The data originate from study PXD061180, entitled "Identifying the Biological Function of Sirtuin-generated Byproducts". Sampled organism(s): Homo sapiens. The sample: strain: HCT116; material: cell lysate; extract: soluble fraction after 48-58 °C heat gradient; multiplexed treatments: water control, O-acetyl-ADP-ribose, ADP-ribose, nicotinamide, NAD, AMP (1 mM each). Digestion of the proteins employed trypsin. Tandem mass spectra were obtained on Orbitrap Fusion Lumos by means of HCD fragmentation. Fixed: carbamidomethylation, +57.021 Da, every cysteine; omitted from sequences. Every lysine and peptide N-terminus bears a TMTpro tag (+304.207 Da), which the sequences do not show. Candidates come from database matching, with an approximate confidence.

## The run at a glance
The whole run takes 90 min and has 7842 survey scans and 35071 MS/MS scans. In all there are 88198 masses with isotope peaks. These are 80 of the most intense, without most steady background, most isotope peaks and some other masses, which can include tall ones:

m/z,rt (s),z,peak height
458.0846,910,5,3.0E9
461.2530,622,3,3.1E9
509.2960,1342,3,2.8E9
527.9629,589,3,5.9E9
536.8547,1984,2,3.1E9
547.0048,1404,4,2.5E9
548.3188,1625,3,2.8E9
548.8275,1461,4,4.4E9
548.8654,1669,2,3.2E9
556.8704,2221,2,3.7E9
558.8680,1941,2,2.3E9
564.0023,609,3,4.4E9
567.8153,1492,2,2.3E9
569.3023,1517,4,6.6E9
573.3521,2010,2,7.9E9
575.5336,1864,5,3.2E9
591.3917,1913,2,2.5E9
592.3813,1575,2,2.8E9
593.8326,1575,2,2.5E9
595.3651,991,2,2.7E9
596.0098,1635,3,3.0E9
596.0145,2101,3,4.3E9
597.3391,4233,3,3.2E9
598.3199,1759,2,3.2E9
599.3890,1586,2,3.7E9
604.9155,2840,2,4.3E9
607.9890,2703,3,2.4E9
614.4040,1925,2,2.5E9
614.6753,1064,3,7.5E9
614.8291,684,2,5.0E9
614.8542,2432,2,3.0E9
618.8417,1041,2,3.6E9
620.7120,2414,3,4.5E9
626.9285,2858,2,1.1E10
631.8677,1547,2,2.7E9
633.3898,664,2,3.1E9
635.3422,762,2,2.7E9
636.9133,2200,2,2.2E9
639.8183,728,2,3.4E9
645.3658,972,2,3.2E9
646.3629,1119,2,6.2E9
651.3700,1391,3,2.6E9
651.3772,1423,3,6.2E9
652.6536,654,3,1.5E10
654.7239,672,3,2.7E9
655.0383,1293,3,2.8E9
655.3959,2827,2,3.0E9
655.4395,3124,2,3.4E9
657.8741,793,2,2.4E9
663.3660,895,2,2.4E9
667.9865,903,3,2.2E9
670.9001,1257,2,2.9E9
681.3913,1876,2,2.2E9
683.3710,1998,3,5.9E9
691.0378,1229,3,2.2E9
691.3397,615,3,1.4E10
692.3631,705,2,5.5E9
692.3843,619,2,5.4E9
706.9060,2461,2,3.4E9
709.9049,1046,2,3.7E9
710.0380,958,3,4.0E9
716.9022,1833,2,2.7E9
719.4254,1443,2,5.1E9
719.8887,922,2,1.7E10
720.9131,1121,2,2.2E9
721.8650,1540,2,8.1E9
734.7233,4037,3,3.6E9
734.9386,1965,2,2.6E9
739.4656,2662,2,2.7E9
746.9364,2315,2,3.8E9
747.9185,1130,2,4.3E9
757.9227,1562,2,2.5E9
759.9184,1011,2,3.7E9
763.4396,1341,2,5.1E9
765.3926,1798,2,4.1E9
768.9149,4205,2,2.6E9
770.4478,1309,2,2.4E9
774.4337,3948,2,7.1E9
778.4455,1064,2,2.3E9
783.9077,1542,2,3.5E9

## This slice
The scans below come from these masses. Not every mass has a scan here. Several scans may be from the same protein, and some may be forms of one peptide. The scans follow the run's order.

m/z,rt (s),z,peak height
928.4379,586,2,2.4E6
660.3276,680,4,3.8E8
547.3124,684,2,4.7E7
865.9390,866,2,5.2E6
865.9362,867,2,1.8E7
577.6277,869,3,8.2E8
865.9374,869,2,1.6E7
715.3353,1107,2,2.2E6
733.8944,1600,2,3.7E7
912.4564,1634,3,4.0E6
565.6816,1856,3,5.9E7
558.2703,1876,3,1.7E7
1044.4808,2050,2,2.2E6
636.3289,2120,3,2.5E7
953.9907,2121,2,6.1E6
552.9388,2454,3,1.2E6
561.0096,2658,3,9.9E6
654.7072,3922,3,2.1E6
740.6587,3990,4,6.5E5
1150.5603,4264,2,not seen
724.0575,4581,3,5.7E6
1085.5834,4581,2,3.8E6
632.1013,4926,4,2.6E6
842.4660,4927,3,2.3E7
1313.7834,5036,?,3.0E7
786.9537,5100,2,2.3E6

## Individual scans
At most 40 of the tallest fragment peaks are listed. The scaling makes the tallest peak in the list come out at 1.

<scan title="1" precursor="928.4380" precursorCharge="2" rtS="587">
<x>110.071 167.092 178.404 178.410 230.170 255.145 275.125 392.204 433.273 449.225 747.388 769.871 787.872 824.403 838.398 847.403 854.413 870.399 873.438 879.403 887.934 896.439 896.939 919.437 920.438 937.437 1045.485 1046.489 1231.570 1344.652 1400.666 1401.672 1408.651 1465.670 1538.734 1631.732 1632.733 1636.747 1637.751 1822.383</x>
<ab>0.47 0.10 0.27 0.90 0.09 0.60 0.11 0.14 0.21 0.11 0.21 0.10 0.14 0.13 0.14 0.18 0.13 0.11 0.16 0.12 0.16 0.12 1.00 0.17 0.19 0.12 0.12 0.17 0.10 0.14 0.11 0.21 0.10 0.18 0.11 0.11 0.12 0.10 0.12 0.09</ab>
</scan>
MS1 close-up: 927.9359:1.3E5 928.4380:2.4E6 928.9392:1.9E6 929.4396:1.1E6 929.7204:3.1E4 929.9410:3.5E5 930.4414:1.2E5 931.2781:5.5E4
Fragment assignments:
mz,ion
255.15,y2 +HV
392.20,y3 +H
449.23,y4 +G
747.39,y8
919.44,y10 +GD
433.27,b1 +Q
937.44,b6
873.44,b6-CH4SO
1045.49,b8-CH4SO
1400.67,b13-CH4SO
896.44,precursor-CH4SO(2+)
110.07,imm. H
Plausible peptides: {"QM[+15.9949]QGGDGDGGALGHHV": 0.90}
Protein: Septin-2 (SEPTIN2, Q15019)

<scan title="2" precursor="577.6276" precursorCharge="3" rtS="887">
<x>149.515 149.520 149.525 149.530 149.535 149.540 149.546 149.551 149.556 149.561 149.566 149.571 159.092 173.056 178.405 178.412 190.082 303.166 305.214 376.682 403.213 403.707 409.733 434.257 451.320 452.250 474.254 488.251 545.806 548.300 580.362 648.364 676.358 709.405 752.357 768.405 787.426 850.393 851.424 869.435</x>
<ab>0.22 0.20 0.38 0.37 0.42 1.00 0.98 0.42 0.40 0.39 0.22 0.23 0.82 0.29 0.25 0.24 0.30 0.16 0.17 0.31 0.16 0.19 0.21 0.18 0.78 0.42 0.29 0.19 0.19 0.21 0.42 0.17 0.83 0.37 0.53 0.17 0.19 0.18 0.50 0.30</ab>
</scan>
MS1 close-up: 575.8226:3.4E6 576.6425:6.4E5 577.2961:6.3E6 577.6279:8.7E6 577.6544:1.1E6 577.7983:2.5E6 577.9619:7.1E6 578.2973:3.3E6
Fragment assignments:
mz,ion
451.32,y1 +K
580.36,y2 +E
709.41,y3 +E
869.44,y4 +C
434.26,b1 +E
548.30,b2 +N
676.36,b3 +Q
851.42,y4-H2O
648.36,a3
159.09,imm. W
305.21,cleaved tag
Plausible peptides: {"ENQWCEEK": 0.98}
Protein: S-phase kinase-associated protein 1 (SKP1, P63208)

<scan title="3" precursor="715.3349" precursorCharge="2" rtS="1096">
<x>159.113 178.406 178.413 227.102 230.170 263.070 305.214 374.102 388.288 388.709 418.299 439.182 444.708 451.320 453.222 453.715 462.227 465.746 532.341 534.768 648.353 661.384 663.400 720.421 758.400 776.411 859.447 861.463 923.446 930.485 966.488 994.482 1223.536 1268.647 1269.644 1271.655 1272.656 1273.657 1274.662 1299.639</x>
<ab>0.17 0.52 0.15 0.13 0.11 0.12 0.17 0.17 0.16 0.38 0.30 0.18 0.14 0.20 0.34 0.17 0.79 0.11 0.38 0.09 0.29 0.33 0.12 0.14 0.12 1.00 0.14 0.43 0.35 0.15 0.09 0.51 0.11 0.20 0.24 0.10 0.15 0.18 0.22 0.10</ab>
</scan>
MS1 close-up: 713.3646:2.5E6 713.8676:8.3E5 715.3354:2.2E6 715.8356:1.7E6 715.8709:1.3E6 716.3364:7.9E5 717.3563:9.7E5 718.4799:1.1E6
Fragment assignments:
mz,ion
418.30,b1 +L
532.34,b2 +N
661.38,b3 +E
776.41,b4 +D
923.45,b5 +M[+15.9949]
994.48,b6 +A
758.40,b4-H2O
859.45,b5-CH4SO
930.49,b6-CH4SO
1223.54,b8-H2O
966.49,a6
305.21,cleaved tag
Plausible peptides: {"LNEDM[+15.9949]ACSVA": 0.99}
Protein: Proteasome subunit alpha type-4 (PSMA4, P25789)

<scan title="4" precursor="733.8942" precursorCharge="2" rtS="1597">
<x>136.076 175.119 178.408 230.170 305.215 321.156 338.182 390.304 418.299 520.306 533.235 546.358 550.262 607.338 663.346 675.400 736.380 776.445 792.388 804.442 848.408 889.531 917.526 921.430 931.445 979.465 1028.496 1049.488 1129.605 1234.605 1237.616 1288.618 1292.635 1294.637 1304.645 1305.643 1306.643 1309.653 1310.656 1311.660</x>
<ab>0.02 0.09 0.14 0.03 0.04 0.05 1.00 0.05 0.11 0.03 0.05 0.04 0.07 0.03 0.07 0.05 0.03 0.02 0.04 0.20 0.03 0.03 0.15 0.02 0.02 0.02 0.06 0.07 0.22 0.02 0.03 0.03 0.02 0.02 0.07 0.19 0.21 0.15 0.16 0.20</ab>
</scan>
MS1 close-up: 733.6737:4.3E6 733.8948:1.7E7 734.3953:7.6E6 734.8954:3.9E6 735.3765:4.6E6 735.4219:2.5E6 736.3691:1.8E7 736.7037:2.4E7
Fragment assignments:
mz,ion
175.12,y1 +R
338.18,y2 +Y
550.26,y4 +PD
663.35,y5 +I
792.39,y6 +E
921.43,y7 +E
1049.49,y8 +Q
418.30,b1 +I
546.36,b2 +Q
675.40,b3 +E
804.44,b4 +E
917.53,b5 +I
1129.61,b7 +PD
321.16,y2-NH3
533.24,y4-NH3
390.30,a1
776.45,a4
889.53,a5
136.08,imm. Y
305.22,cleaved tag
Plausible peptides: {"IQEEIPDYR": 0.99}
Protein: Phosphoribosyl pyrophosphate synthase-associated protein 2 (PRPSAP2, O60256)

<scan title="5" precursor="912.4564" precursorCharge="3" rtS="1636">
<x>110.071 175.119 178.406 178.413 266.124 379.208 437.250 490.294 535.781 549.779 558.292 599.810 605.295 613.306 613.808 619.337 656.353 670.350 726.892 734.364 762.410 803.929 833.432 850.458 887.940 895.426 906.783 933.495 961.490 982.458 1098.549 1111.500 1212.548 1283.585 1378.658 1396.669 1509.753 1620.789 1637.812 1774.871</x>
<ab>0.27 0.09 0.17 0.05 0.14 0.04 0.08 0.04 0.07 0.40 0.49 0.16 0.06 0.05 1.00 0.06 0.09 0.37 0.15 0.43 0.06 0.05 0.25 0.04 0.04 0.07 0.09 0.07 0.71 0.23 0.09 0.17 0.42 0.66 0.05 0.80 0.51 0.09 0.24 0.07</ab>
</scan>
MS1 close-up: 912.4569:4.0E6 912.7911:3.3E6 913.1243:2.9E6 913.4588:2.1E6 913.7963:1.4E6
Fragment assignments:
mz,ion
175.12,y1 +R
437.25,y3 +YV
895.43,y7
982.46,y8 +S
1111.50,y9 +E
1212.55,y10 +T
1283.59,y11 +A
1396.67,y12 +L
1509.75,y13 +I
1637.81,y14 +Q
1774.87,y15 +H
887.94,y15(2+)
490.29,b2 +NA
619.34,b3 +E
734.36,b4 +D
833.43,b5 +V
961.49,b6 +Q
1098.55,b7 +H
549.78,b7(2+)
613.81,b8(2+) +Q
670.35,b9(2+) +I
726.89,b10(2+) +L
762.41,b11(2+) +A
1378.66,y12-H2O
1620.79,y14-NH3
605.30,b8-NH3(2+)
803.93,b12-H2O(2+)
933.50,a6
906.78,precursor-NH3(3+)
266.12,int QH
379.21,int HQI
110.07,imm. H
Plausible peptides: {"NAEDVQHQILATESSNQEYVR": 0.99}
Protein: Hyaluronan mediated motility receptor (HMMR, O75330)

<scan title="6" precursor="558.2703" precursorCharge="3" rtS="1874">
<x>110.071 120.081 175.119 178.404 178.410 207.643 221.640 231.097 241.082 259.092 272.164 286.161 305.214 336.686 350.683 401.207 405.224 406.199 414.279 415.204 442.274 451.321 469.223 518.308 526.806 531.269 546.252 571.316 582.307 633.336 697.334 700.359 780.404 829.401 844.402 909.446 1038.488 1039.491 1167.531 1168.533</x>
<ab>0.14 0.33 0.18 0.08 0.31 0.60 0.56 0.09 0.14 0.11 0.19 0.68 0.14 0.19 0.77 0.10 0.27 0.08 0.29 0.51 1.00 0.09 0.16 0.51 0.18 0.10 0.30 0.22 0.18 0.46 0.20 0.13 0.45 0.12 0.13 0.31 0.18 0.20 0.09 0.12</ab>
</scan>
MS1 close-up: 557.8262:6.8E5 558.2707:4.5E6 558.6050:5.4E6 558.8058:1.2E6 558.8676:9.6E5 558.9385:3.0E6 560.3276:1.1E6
Fragment assignments:
mz,ion
175.12,y1 +R
469.22,y3 +FM[+15.9949]
582.31,y4 +L
697.33,y5 +D
844.40,y6 +F
442.27,b1 +H
221.64,b1(2+)
571.32,b2 +E
286.16,b2(2+)
700.36,b3 +E
350.68,b3(2+)
829.40,b4 +E
415.20,b4(2+)
546.25,b6(2+) +FD
405.22,y3-CH4SO
518.31,y4-CH4SO
633.34,y5-CH4SO
780.40,y6-CH4SO
909.45,y7-CH4SO
1038.49,y8-CH4SO
1167.53,y9-CH4SO
406.20,b4-H2O(2+)
414.28,a1
231.10,int EE-CO
241.08,int EE-H2O
259.09,int EE
110.07,imm. H
120.08,imm. F
305.21,cleaved tag
1039.49,y8-CH4SO+i
1168.53,y9-CH4SO+i
Plausible peptides: {"HEEEFDLFM[+15.9949]R": 0.99}
Protein: SWI/SNF-related matrix-associated actin-dependent regulator of chromatin subfamily A member 4 (SMARCA4, P51532)

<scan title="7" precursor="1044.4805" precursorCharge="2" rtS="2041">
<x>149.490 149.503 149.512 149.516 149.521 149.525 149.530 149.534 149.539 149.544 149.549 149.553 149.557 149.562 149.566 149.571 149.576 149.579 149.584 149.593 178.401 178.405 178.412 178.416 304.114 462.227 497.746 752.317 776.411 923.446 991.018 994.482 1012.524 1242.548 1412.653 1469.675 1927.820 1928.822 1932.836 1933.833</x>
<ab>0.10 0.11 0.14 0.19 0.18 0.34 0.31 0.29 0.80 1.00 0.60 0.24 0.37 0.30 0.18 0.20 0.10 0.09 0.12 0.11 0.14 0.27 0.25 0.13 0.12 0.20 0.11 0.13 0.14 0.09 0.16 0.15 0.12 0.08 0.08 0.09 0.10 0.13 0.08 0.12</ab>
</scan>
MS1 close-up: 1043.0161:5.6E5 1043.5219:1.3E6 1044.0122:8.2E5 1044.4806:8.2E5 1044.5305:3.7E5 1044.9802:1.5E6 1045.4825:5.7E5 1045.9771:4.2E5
Against scan 3, this peptide measures about 658.29 Da heavier. The peaks in common include scan 3's b4, b5 and b6.
Fragment assignments:
mz,ion
776.41,b4
923.45,b5 +M[+15.9949]
994.48,b6 +A
Plausible peptides: {"LNEDM[+15.9949]ACSVAGITSDAN": 0.60}
Protein: Proteasome subunit alpha type-4 (PSMA4, P25789), if the peptide is right

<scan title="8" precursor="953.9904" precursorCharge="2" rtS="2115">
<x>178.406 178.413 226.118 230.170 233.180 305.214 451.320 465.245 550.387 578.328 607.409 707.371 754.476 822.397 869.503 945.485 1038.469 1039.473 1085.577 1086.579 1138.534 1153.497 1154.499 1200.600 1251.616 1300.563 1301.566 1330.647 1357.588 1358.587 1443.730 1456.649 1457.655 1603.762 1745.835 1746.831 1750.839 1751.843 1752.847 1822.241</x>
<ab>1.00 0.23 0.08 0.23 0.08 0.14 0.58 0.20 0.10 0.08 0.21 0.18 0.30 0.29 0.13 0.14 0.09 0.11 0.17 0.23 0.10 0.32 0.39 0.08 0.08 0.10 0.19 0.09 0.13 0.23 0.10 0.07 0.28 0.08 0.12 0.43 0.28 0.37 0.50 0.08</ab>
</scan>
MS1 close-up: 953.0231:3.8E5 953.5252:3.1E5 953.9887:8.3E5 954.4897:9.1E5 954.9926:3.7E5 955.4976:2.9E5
Fragment assignments:
mz,ion
451.32,y1 +K
550.39,y2 +V
607.41,y3 +G
754.48,y4 +F
869.50,y5 +D
1085.58,y7 +SE
1200.60,y8 +D
465.25,b1 +C
578.33,b2 +L
707.37,b3 +E
822.40,b4 +D
1038.47,b6 +SE
1153.50,b7 +D
1300.56,b8 +F
1357.59,b9 +G
1456.65,b10 +V
305.21,cleaved tag
1039.47,b6+i
1154.50,b7+i
Plausible peptides: {"CLEDSEDFGVK": 0.99}
Protein: Ankyrin repeat domain-containing protein 10 (ANKRD10, Q9NXR5)

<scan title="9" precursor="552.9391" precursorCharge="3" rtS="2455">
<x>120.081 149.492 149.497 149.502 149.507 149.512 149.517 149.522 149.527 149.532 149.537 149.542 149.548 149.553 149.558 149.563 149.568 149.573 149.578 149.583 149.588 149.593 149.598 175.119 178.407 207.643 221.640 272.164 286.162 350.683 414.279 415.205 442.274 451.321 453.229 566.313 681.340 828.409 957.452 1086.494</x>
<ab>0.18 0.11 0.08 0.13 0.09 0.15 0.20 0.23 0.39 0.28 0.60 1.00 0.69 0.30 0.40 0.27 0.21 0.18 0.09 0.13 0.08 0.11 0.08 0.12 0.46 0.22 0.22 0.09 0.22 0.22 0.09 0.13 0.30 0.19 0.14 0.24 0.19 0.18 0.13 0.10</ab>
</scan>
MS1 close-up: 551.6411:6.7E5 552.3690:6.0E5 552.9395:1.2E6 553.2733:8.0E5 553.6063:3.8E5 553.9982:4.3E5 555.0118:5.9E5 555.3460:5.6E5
Against scan 6, this peptide measures about 15.99 Da lighter. Shared peaks include that scan's b1, b1(2+), b2(2+), b3(2+), b4(2+) and y1. Shifted by that mass: that scan's y3 to 453.23, y4 to 566.31, y5 to 681.34, y6 to 828.41.
Fragment assignments:
mz,ion
175.12,y1 +R
453.23,y3 +FM
566.31,y4 +L
681.34,y5 +D
828.41,y6 +F
957.45,y7 +E
1086.49,y8 +E
442.27,b1 +H
221.64,b1(2+)
286.16,b2(2+) +E
350.68,b3(2+) +E
415.21,b4(2+) +E
414.28,a1
120.08,imm. F
Plausible peptides: {"HEEEFDLFMR": 0.99}
Protein: SWI/SNF-related matrix-associated actin-dependent regulator of chromatin subfamily A member 4 (SMARCA4, P51532)

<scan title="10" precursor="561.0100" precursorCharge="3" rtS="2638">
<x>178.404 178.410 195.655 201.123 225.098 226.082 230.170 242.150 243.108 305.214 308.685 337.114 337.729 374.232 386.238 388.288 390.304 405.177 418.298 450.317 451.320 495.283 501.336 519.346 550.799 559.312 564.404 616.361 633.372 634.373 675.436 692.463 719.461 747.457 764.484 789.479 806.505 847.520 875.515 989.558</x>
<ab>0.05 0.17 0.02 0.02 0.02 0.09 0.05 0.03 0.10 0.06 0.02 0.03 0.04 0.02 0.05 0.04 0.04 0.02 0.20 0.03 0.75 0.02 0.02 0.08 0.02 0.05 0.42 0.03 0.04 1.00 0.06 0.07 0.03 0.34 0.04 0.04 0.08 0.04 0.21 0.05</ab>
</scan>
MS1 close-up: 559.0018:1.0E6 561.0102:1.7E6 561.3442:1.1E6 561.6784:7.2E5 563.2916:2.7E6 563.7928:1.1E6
Fragment assignments:
mz,ion
451.32,y1 +K
564.40,y2 +L
692.46,y3 +Q
806.51,y4 +N
418.30,b1 +I
519.35,b2 +T
634.37,b3 +D
747.46,b4 +L
875.52,b5 +Q
989.56,b6 +N
675.44,y3-NH3
789.48,y4-NH3
501.34,b2-H2O
616.36,b3-H2O
390.30,a1
719.46,a4
847.52,a5
242.15,int LQ
243.11,int QN
305.21,cleaved tag
Plausible peptides: {"ITDLQNQLK": 0.99}
Protein: Hyaluronan mediated motility receptor (HMMR, O75330)

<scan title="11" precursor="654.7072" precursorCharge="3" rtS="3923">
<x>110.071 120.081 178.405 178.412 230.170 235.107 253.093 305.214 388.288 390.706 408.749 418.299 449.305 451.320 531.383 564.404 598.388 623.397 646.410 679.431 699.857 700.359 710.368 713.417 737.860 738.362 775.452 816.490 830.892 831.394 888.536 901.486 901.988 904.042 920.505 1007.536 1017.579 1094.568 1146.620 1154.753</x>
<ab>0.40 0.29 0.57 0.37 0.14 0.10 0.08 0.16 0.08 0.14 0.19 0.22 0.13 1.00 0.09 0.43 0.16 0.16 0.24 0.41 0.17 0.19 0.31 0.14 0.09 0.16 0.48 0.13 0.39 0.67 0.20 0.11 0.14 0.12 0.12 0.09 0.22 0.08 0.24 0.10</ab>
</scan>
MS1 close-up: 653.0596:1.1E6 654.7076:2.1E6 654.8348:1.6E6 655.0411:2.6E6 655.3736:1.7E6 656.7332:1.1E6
Fragment assignments:
mz,ion
451.32,y1 +K
564.40,y2 +I
679.43,y3 +N[+0.9840]
816.49,y4 +H
408.75,y4(2+)
418.30,b1 +I
531.38,b2 +L
646.41,b3 +D
775.45,b4 +E
888.54,b5 +I
1017.58,b6 +E
1146.62,b7 +E
699.86,b9(2+) +HN[+0.9840]
253.09,int HN[+0.9840]
110.07,imm. H
305.21,cleaved tag
700.36,b9(2+)+i
Plausible peptides: {"ILDEIEEHN[+0.9840]IK": 0.99}
Protein: Septin-2 (SEPTIN2, Q15019)

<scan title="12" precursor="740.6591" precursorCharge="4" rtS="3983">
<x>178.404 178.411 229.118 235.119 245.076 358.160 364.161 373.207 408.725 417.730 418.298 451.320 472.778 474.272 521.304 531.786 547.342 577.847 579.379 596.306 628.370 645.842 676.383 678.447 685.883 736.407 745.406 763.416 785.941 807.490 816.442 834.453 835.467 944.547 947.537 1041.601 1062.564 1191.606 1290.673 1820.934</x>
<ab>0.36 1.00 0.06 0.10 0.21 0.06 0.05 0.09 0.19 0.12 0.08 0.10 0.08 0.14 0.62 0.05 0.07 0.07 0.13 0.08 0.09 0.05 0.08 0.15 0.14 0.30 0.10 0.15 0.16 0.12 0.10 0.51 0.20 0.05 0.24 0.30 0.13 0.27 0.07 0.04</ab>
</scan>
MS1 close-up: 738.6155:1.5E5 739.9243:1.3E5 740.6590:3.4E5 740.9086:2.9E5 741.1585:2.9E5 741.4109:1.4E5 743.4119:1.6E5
Fragment assignments:
mz,ion
451.32,y1 +K
579.38,y2 +Q
678.45,y3 +V
807.49,y4 +E
944.55,y5 +H
472.78,y5(2+)
1041.60,y6 +P
521.30,y6(2+)
577.85,y7(2+) +I
628.37,y8(2+) +T
685.88,y9(2+) +N[+0.9840]
736.41,y10(2+) +T
785.94,y11(2+) +V
418.30,b1 +I
547.34,b2 +E
676.38,b3 +E
763.42,b4 +S
834.45,b5 +A
947.54,b6 +I
1062.56,b7 +D
1191.61,b8 +E
1290.67,b9 +V
745.41,b4-H2O
816.44,b5-H2O
229.12,int ID
235.12,int PH
245.08,int DE
358.16,int IDE
364.16,int PHE
Plausible peptides: {"IEESAIDEVVVTN[+0.9840]TIPHEVQK": 0.99}
Protein: Phosphoribosyl pyrophosphate synthase-associated protein 2 (PRPSAP2, O60256)

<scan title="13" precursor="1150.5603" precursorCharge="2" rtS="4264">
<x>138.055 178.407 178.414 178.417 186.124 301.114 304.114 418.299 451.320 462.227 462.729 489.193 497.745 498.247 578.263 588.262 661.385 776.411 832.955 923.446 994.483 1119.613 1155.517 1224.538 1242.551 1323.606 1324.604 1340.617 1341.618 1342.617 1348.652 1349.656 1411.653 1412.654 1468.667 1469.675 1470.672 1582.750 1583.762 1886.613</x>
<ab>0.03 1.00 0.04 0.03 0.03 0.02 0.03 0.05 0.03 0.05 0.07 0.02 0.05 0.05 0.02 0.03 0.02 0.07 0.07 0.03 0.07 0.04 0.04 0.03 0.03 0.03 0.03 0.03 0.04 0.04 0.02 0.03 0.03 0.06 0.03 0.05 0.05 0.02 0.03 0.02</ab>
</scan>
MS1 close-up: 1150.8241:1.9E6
Against scan 3, the neutral mass is about 870.45 Da heavier. The peaks in common include scan 3's b1, b3, b4, b5 and b6.
Fragment assignments:
mz,ion
418.30,b1 +L
661.39,b3 +NE
776.41,b4 +D
923.45,b5 +M[+15.9949]
994.48,b6 +A
1340.62,b9 +CSV
1411.65,b10 +A
1468.67,b11 +G
1341.62,b9+i
1342.62,b9+2i
Plausible peptides: {"LNEDM[+15.9949]ACSVAGITSDANVL": 0.90}
Protein: Proteasome subunit alpha type-4 (PSMA4, P25789)

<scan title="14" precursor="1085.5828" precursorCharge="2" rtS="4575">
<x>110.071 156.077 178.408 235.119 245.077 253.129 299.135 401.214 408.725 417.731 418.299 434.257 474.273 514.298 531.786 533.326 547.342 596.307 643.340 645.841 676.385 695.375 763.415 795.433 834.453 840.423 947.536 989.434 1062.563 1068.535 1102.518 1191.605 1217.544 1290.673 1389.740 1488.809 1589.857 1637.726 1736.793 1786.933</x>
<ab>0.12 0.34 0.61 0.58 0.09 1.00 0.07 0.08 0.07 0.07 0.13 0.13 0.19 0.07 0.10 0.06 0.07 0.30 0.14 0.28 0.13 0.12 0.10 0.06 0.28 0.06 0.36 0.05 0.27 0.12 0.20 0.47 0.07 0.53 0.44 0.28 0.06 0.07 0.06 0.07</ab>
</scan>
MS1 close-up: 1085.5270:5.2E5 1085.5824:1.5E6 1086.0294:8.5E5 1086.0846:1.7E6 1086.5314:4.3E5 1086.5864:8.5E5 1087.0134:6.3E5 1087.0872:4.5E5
Compared with scan 12, the neutral mass is about 789.46 Da lighter. Shared peaks include that scan's b2, b3, b4, b5, b6, b7, b8 and b9.
Fragment assignments:
mz,ion
156.08,y1 +H
253.13,y2 +P
418.30,b1 +I
547.34,b2 +E
676.39,b3 +E
763.42,b4 +S
834.45,b5 +A
947.54,b6 +I
1062.56,b7 +D
1191.61,b8 +E
1290.67,b9 +V
1389.74,b10 +V
1488.81,b11 +V
1589.86,b12 +T
235.12,y2-H2O
695.38,y13-H2O(2+)
1786.93,b14-H2O
245.08,int DE
110.07,imm. H
Plausible peptides: {"IEESAIDEVVVTNTIPH": 0.99}
Protein: Phosphoribosyl pyrophosphate synthase-associated protein 2 (PRPSAP2, O60256)

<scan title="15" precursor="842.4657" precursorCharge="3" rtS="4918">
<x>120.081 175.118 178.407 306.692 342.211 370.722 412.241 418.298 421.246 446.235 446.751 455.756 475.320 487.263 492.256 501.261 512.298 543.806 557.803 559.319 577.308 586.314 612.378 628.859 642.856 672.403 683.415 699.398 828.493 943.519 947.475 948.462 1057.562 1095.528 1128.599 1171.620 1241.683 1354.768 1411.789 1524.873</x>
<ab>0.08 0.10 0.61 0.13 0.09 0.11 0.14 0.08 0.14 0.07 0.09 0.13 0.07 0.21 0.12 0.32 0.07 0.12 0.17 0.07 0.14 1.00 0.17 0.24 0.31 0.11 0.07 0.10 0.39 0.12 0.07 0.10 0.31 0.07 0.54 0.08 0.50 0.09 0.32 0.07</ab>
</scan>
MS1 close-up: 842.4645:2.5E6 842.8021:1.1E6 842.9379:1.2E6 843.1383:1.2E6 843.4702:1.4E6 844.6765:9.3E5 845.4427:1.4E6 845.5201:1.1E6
Fragment assignments:
mz,ion
175.12,y1 +R
446.24,y4 +AAE
559.32,y5 +L
672.40,y6 +L
828.49,y8 +GV
943.52,y9 +D
1057.56,y10 +N
1128.60,y11 +A
1241.68,y12 +L
1354.77,y13 +I
1411.79,y14 +G
1524.87,y15 +L
418.30,b1 +I
475.32,b2 +G
612.38,b3 +H
306.69,b3(2+)
683.42,b4 +A
342.21,b4(2+)
370.72,b5(2+) +G
421.25,b6(2+) +T
501.26,b7(2+) +C
557.80,b8(2+) +L
1171.62,b9 +G
586.31,b9(2+)
642.86,b10(2+) +I
699.40,b11(2+) +L
412.24,b6-H2O(2+)
492.26,b7-H2O(2+)
577.31,b9-H2O(2+)
Plausible peptides: {"IGHAGTCLGILANDGVLLAAER": 0.99}
Protein: Proteasome subunit alpha type-4 (PSMA4, P25789)

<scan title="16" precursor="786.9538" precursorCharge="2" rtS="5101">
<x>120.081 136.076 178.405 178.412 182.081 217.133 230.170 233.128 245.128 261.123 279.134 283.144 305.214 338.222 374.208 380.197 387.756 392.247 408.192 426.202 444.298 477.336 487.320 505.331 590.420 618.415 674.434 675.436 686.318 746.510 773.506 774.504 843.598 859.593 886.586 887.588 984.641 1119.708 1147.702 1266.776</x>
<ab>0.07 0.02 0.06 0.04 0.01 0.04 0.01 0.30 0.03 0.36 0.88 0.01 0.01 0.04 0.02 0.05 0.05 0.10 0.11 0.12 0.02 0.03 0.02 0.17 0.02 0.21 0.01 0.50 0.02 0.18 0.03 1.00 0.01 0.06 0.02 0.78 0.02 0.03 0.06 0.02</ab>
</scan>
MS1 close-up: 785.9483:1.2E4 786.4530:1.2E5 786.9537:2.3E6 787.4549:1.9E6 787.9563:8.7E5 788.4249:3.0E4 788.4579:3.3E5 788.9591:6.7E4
Fragment assignments:
mz,ion
182.08,y1 +Y
279.13,y2 +P
426.20,y3 +F
686.32,y5 +PY
392.25,b1 +S
505.33,b2 +I
618.42,b3 +I
675.44,b4 +G
774.50,b5 +V
887.59,b6 +I
984.64,b7 +P
1147.70,b8 +Y
261.12,y2-H2O
408.19,y3-H2O
487.32,b2-H2O
477.34,a2
590.42,a3
746.51,a5
859.59,a6
1119.71,a8
217.13,int FP-CO
245.13,int FP
374.21,int IPY
120.08,imm. F
136.08,imm. Y
305.21,cleaved tag
Plausible peptides: {"SIIGVIPYFPY": 0.99}
Protein: Phosphoribosyl pyrophosphate synthase-associated protein 2 (PRPSAP2, O60256)

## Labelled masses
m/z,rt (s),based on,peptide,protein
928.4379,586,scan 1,QM[+15.9949]QGGDGDGGALGHHV,SEPTIN2
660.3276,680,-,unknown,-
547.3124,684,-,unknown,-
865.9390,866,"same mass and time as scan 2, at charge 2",ENQWCEEK,SKP1
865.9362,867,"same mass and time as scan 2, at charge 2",ENQWCEEK,SKP1
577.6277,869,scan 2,ENQWCEEK,SKP1
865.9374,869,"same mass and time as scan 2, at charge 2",ENQWCEEK,SKP1
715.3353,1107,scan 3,LNEDM[+15.9949]ACSVA,PSMA4
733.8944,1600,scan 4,IQEEIPDYR,PRPSAP2
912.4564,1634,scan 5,NAEDVQHQILATESSNQEYVR,HMMR
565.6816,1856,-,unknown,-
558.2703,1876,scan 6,HEEEFDLFM[+15.9949]R,SMARCA4
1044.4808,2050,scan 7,LNEDM[+15.9949]ACSVAGITSDAN (uncertain),"PSMA4, if the peptide is right"
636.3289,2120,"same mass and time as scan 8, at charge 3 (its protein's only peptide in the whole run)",CLEDSEDFGVK,ANKRD10 (rests on one peptide)
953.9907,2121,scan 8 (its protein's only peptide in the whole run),CLEDSEDFGVK,ANKRD10 (rests on one peptide)
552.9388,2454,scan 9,HEEEFDLFMR,SMARCA4
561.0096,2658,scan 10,ITDLQNQLK,HMMR
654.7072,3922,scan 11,ILDEIEEHN[+0.9840]IK,SEPTIN2
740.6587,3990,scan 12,IEESAIDEVVVTN[+0.9840]TIPHEVQK,PRPSAP2
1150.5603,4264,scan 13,LNEDM[+15.9949]ACSVAGITSDANVL,PSMA4
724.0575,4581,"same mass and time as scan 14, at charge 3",IEESAIDEVVVTNTIPH,PRPSAP2
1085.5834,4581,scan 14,IEESAIDEVVVTNTIPH,PRPSAP2
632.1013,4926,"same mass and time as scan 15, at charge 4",IGHAGTCLGILANDGVLLAAER,PSMA4
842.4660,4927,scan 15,IGHAGTCLGILANDGVLLAAER,PSMA4
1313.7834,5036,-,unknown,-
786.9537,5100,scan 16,SIIGVIPYFPY,PRPSAP2

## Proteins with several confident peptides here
- Scans 1 and 11: 2 peptides of Septin-2 (SEPTIN2, Q15019). These scans cover residues 199-209 and 346-361 of its 361 residues.
- Scans 3, 13 and 15: 3 peptides of Proteasome subunit alpha type-4 (PSMA4, P25789). These scans cover residues 28-49 and 68-86 of its 261 residues. Scan 7 may belong here too.
- Scans 4, 12, 14 and 16: 4 peptides of Phosphoribosyl pyrophosphate synthase-associated protein 2 (PRPSAP2, O60256). These scans cover residues 103-113, 173-181 and 310-330 of its 369 residues.
- Scans 5 and 10: 2 peptides of Hyaluronan mediated motility receptor (HMMR, O75330). These scans cover residues 490-510 and 537-545 of its 724 residues.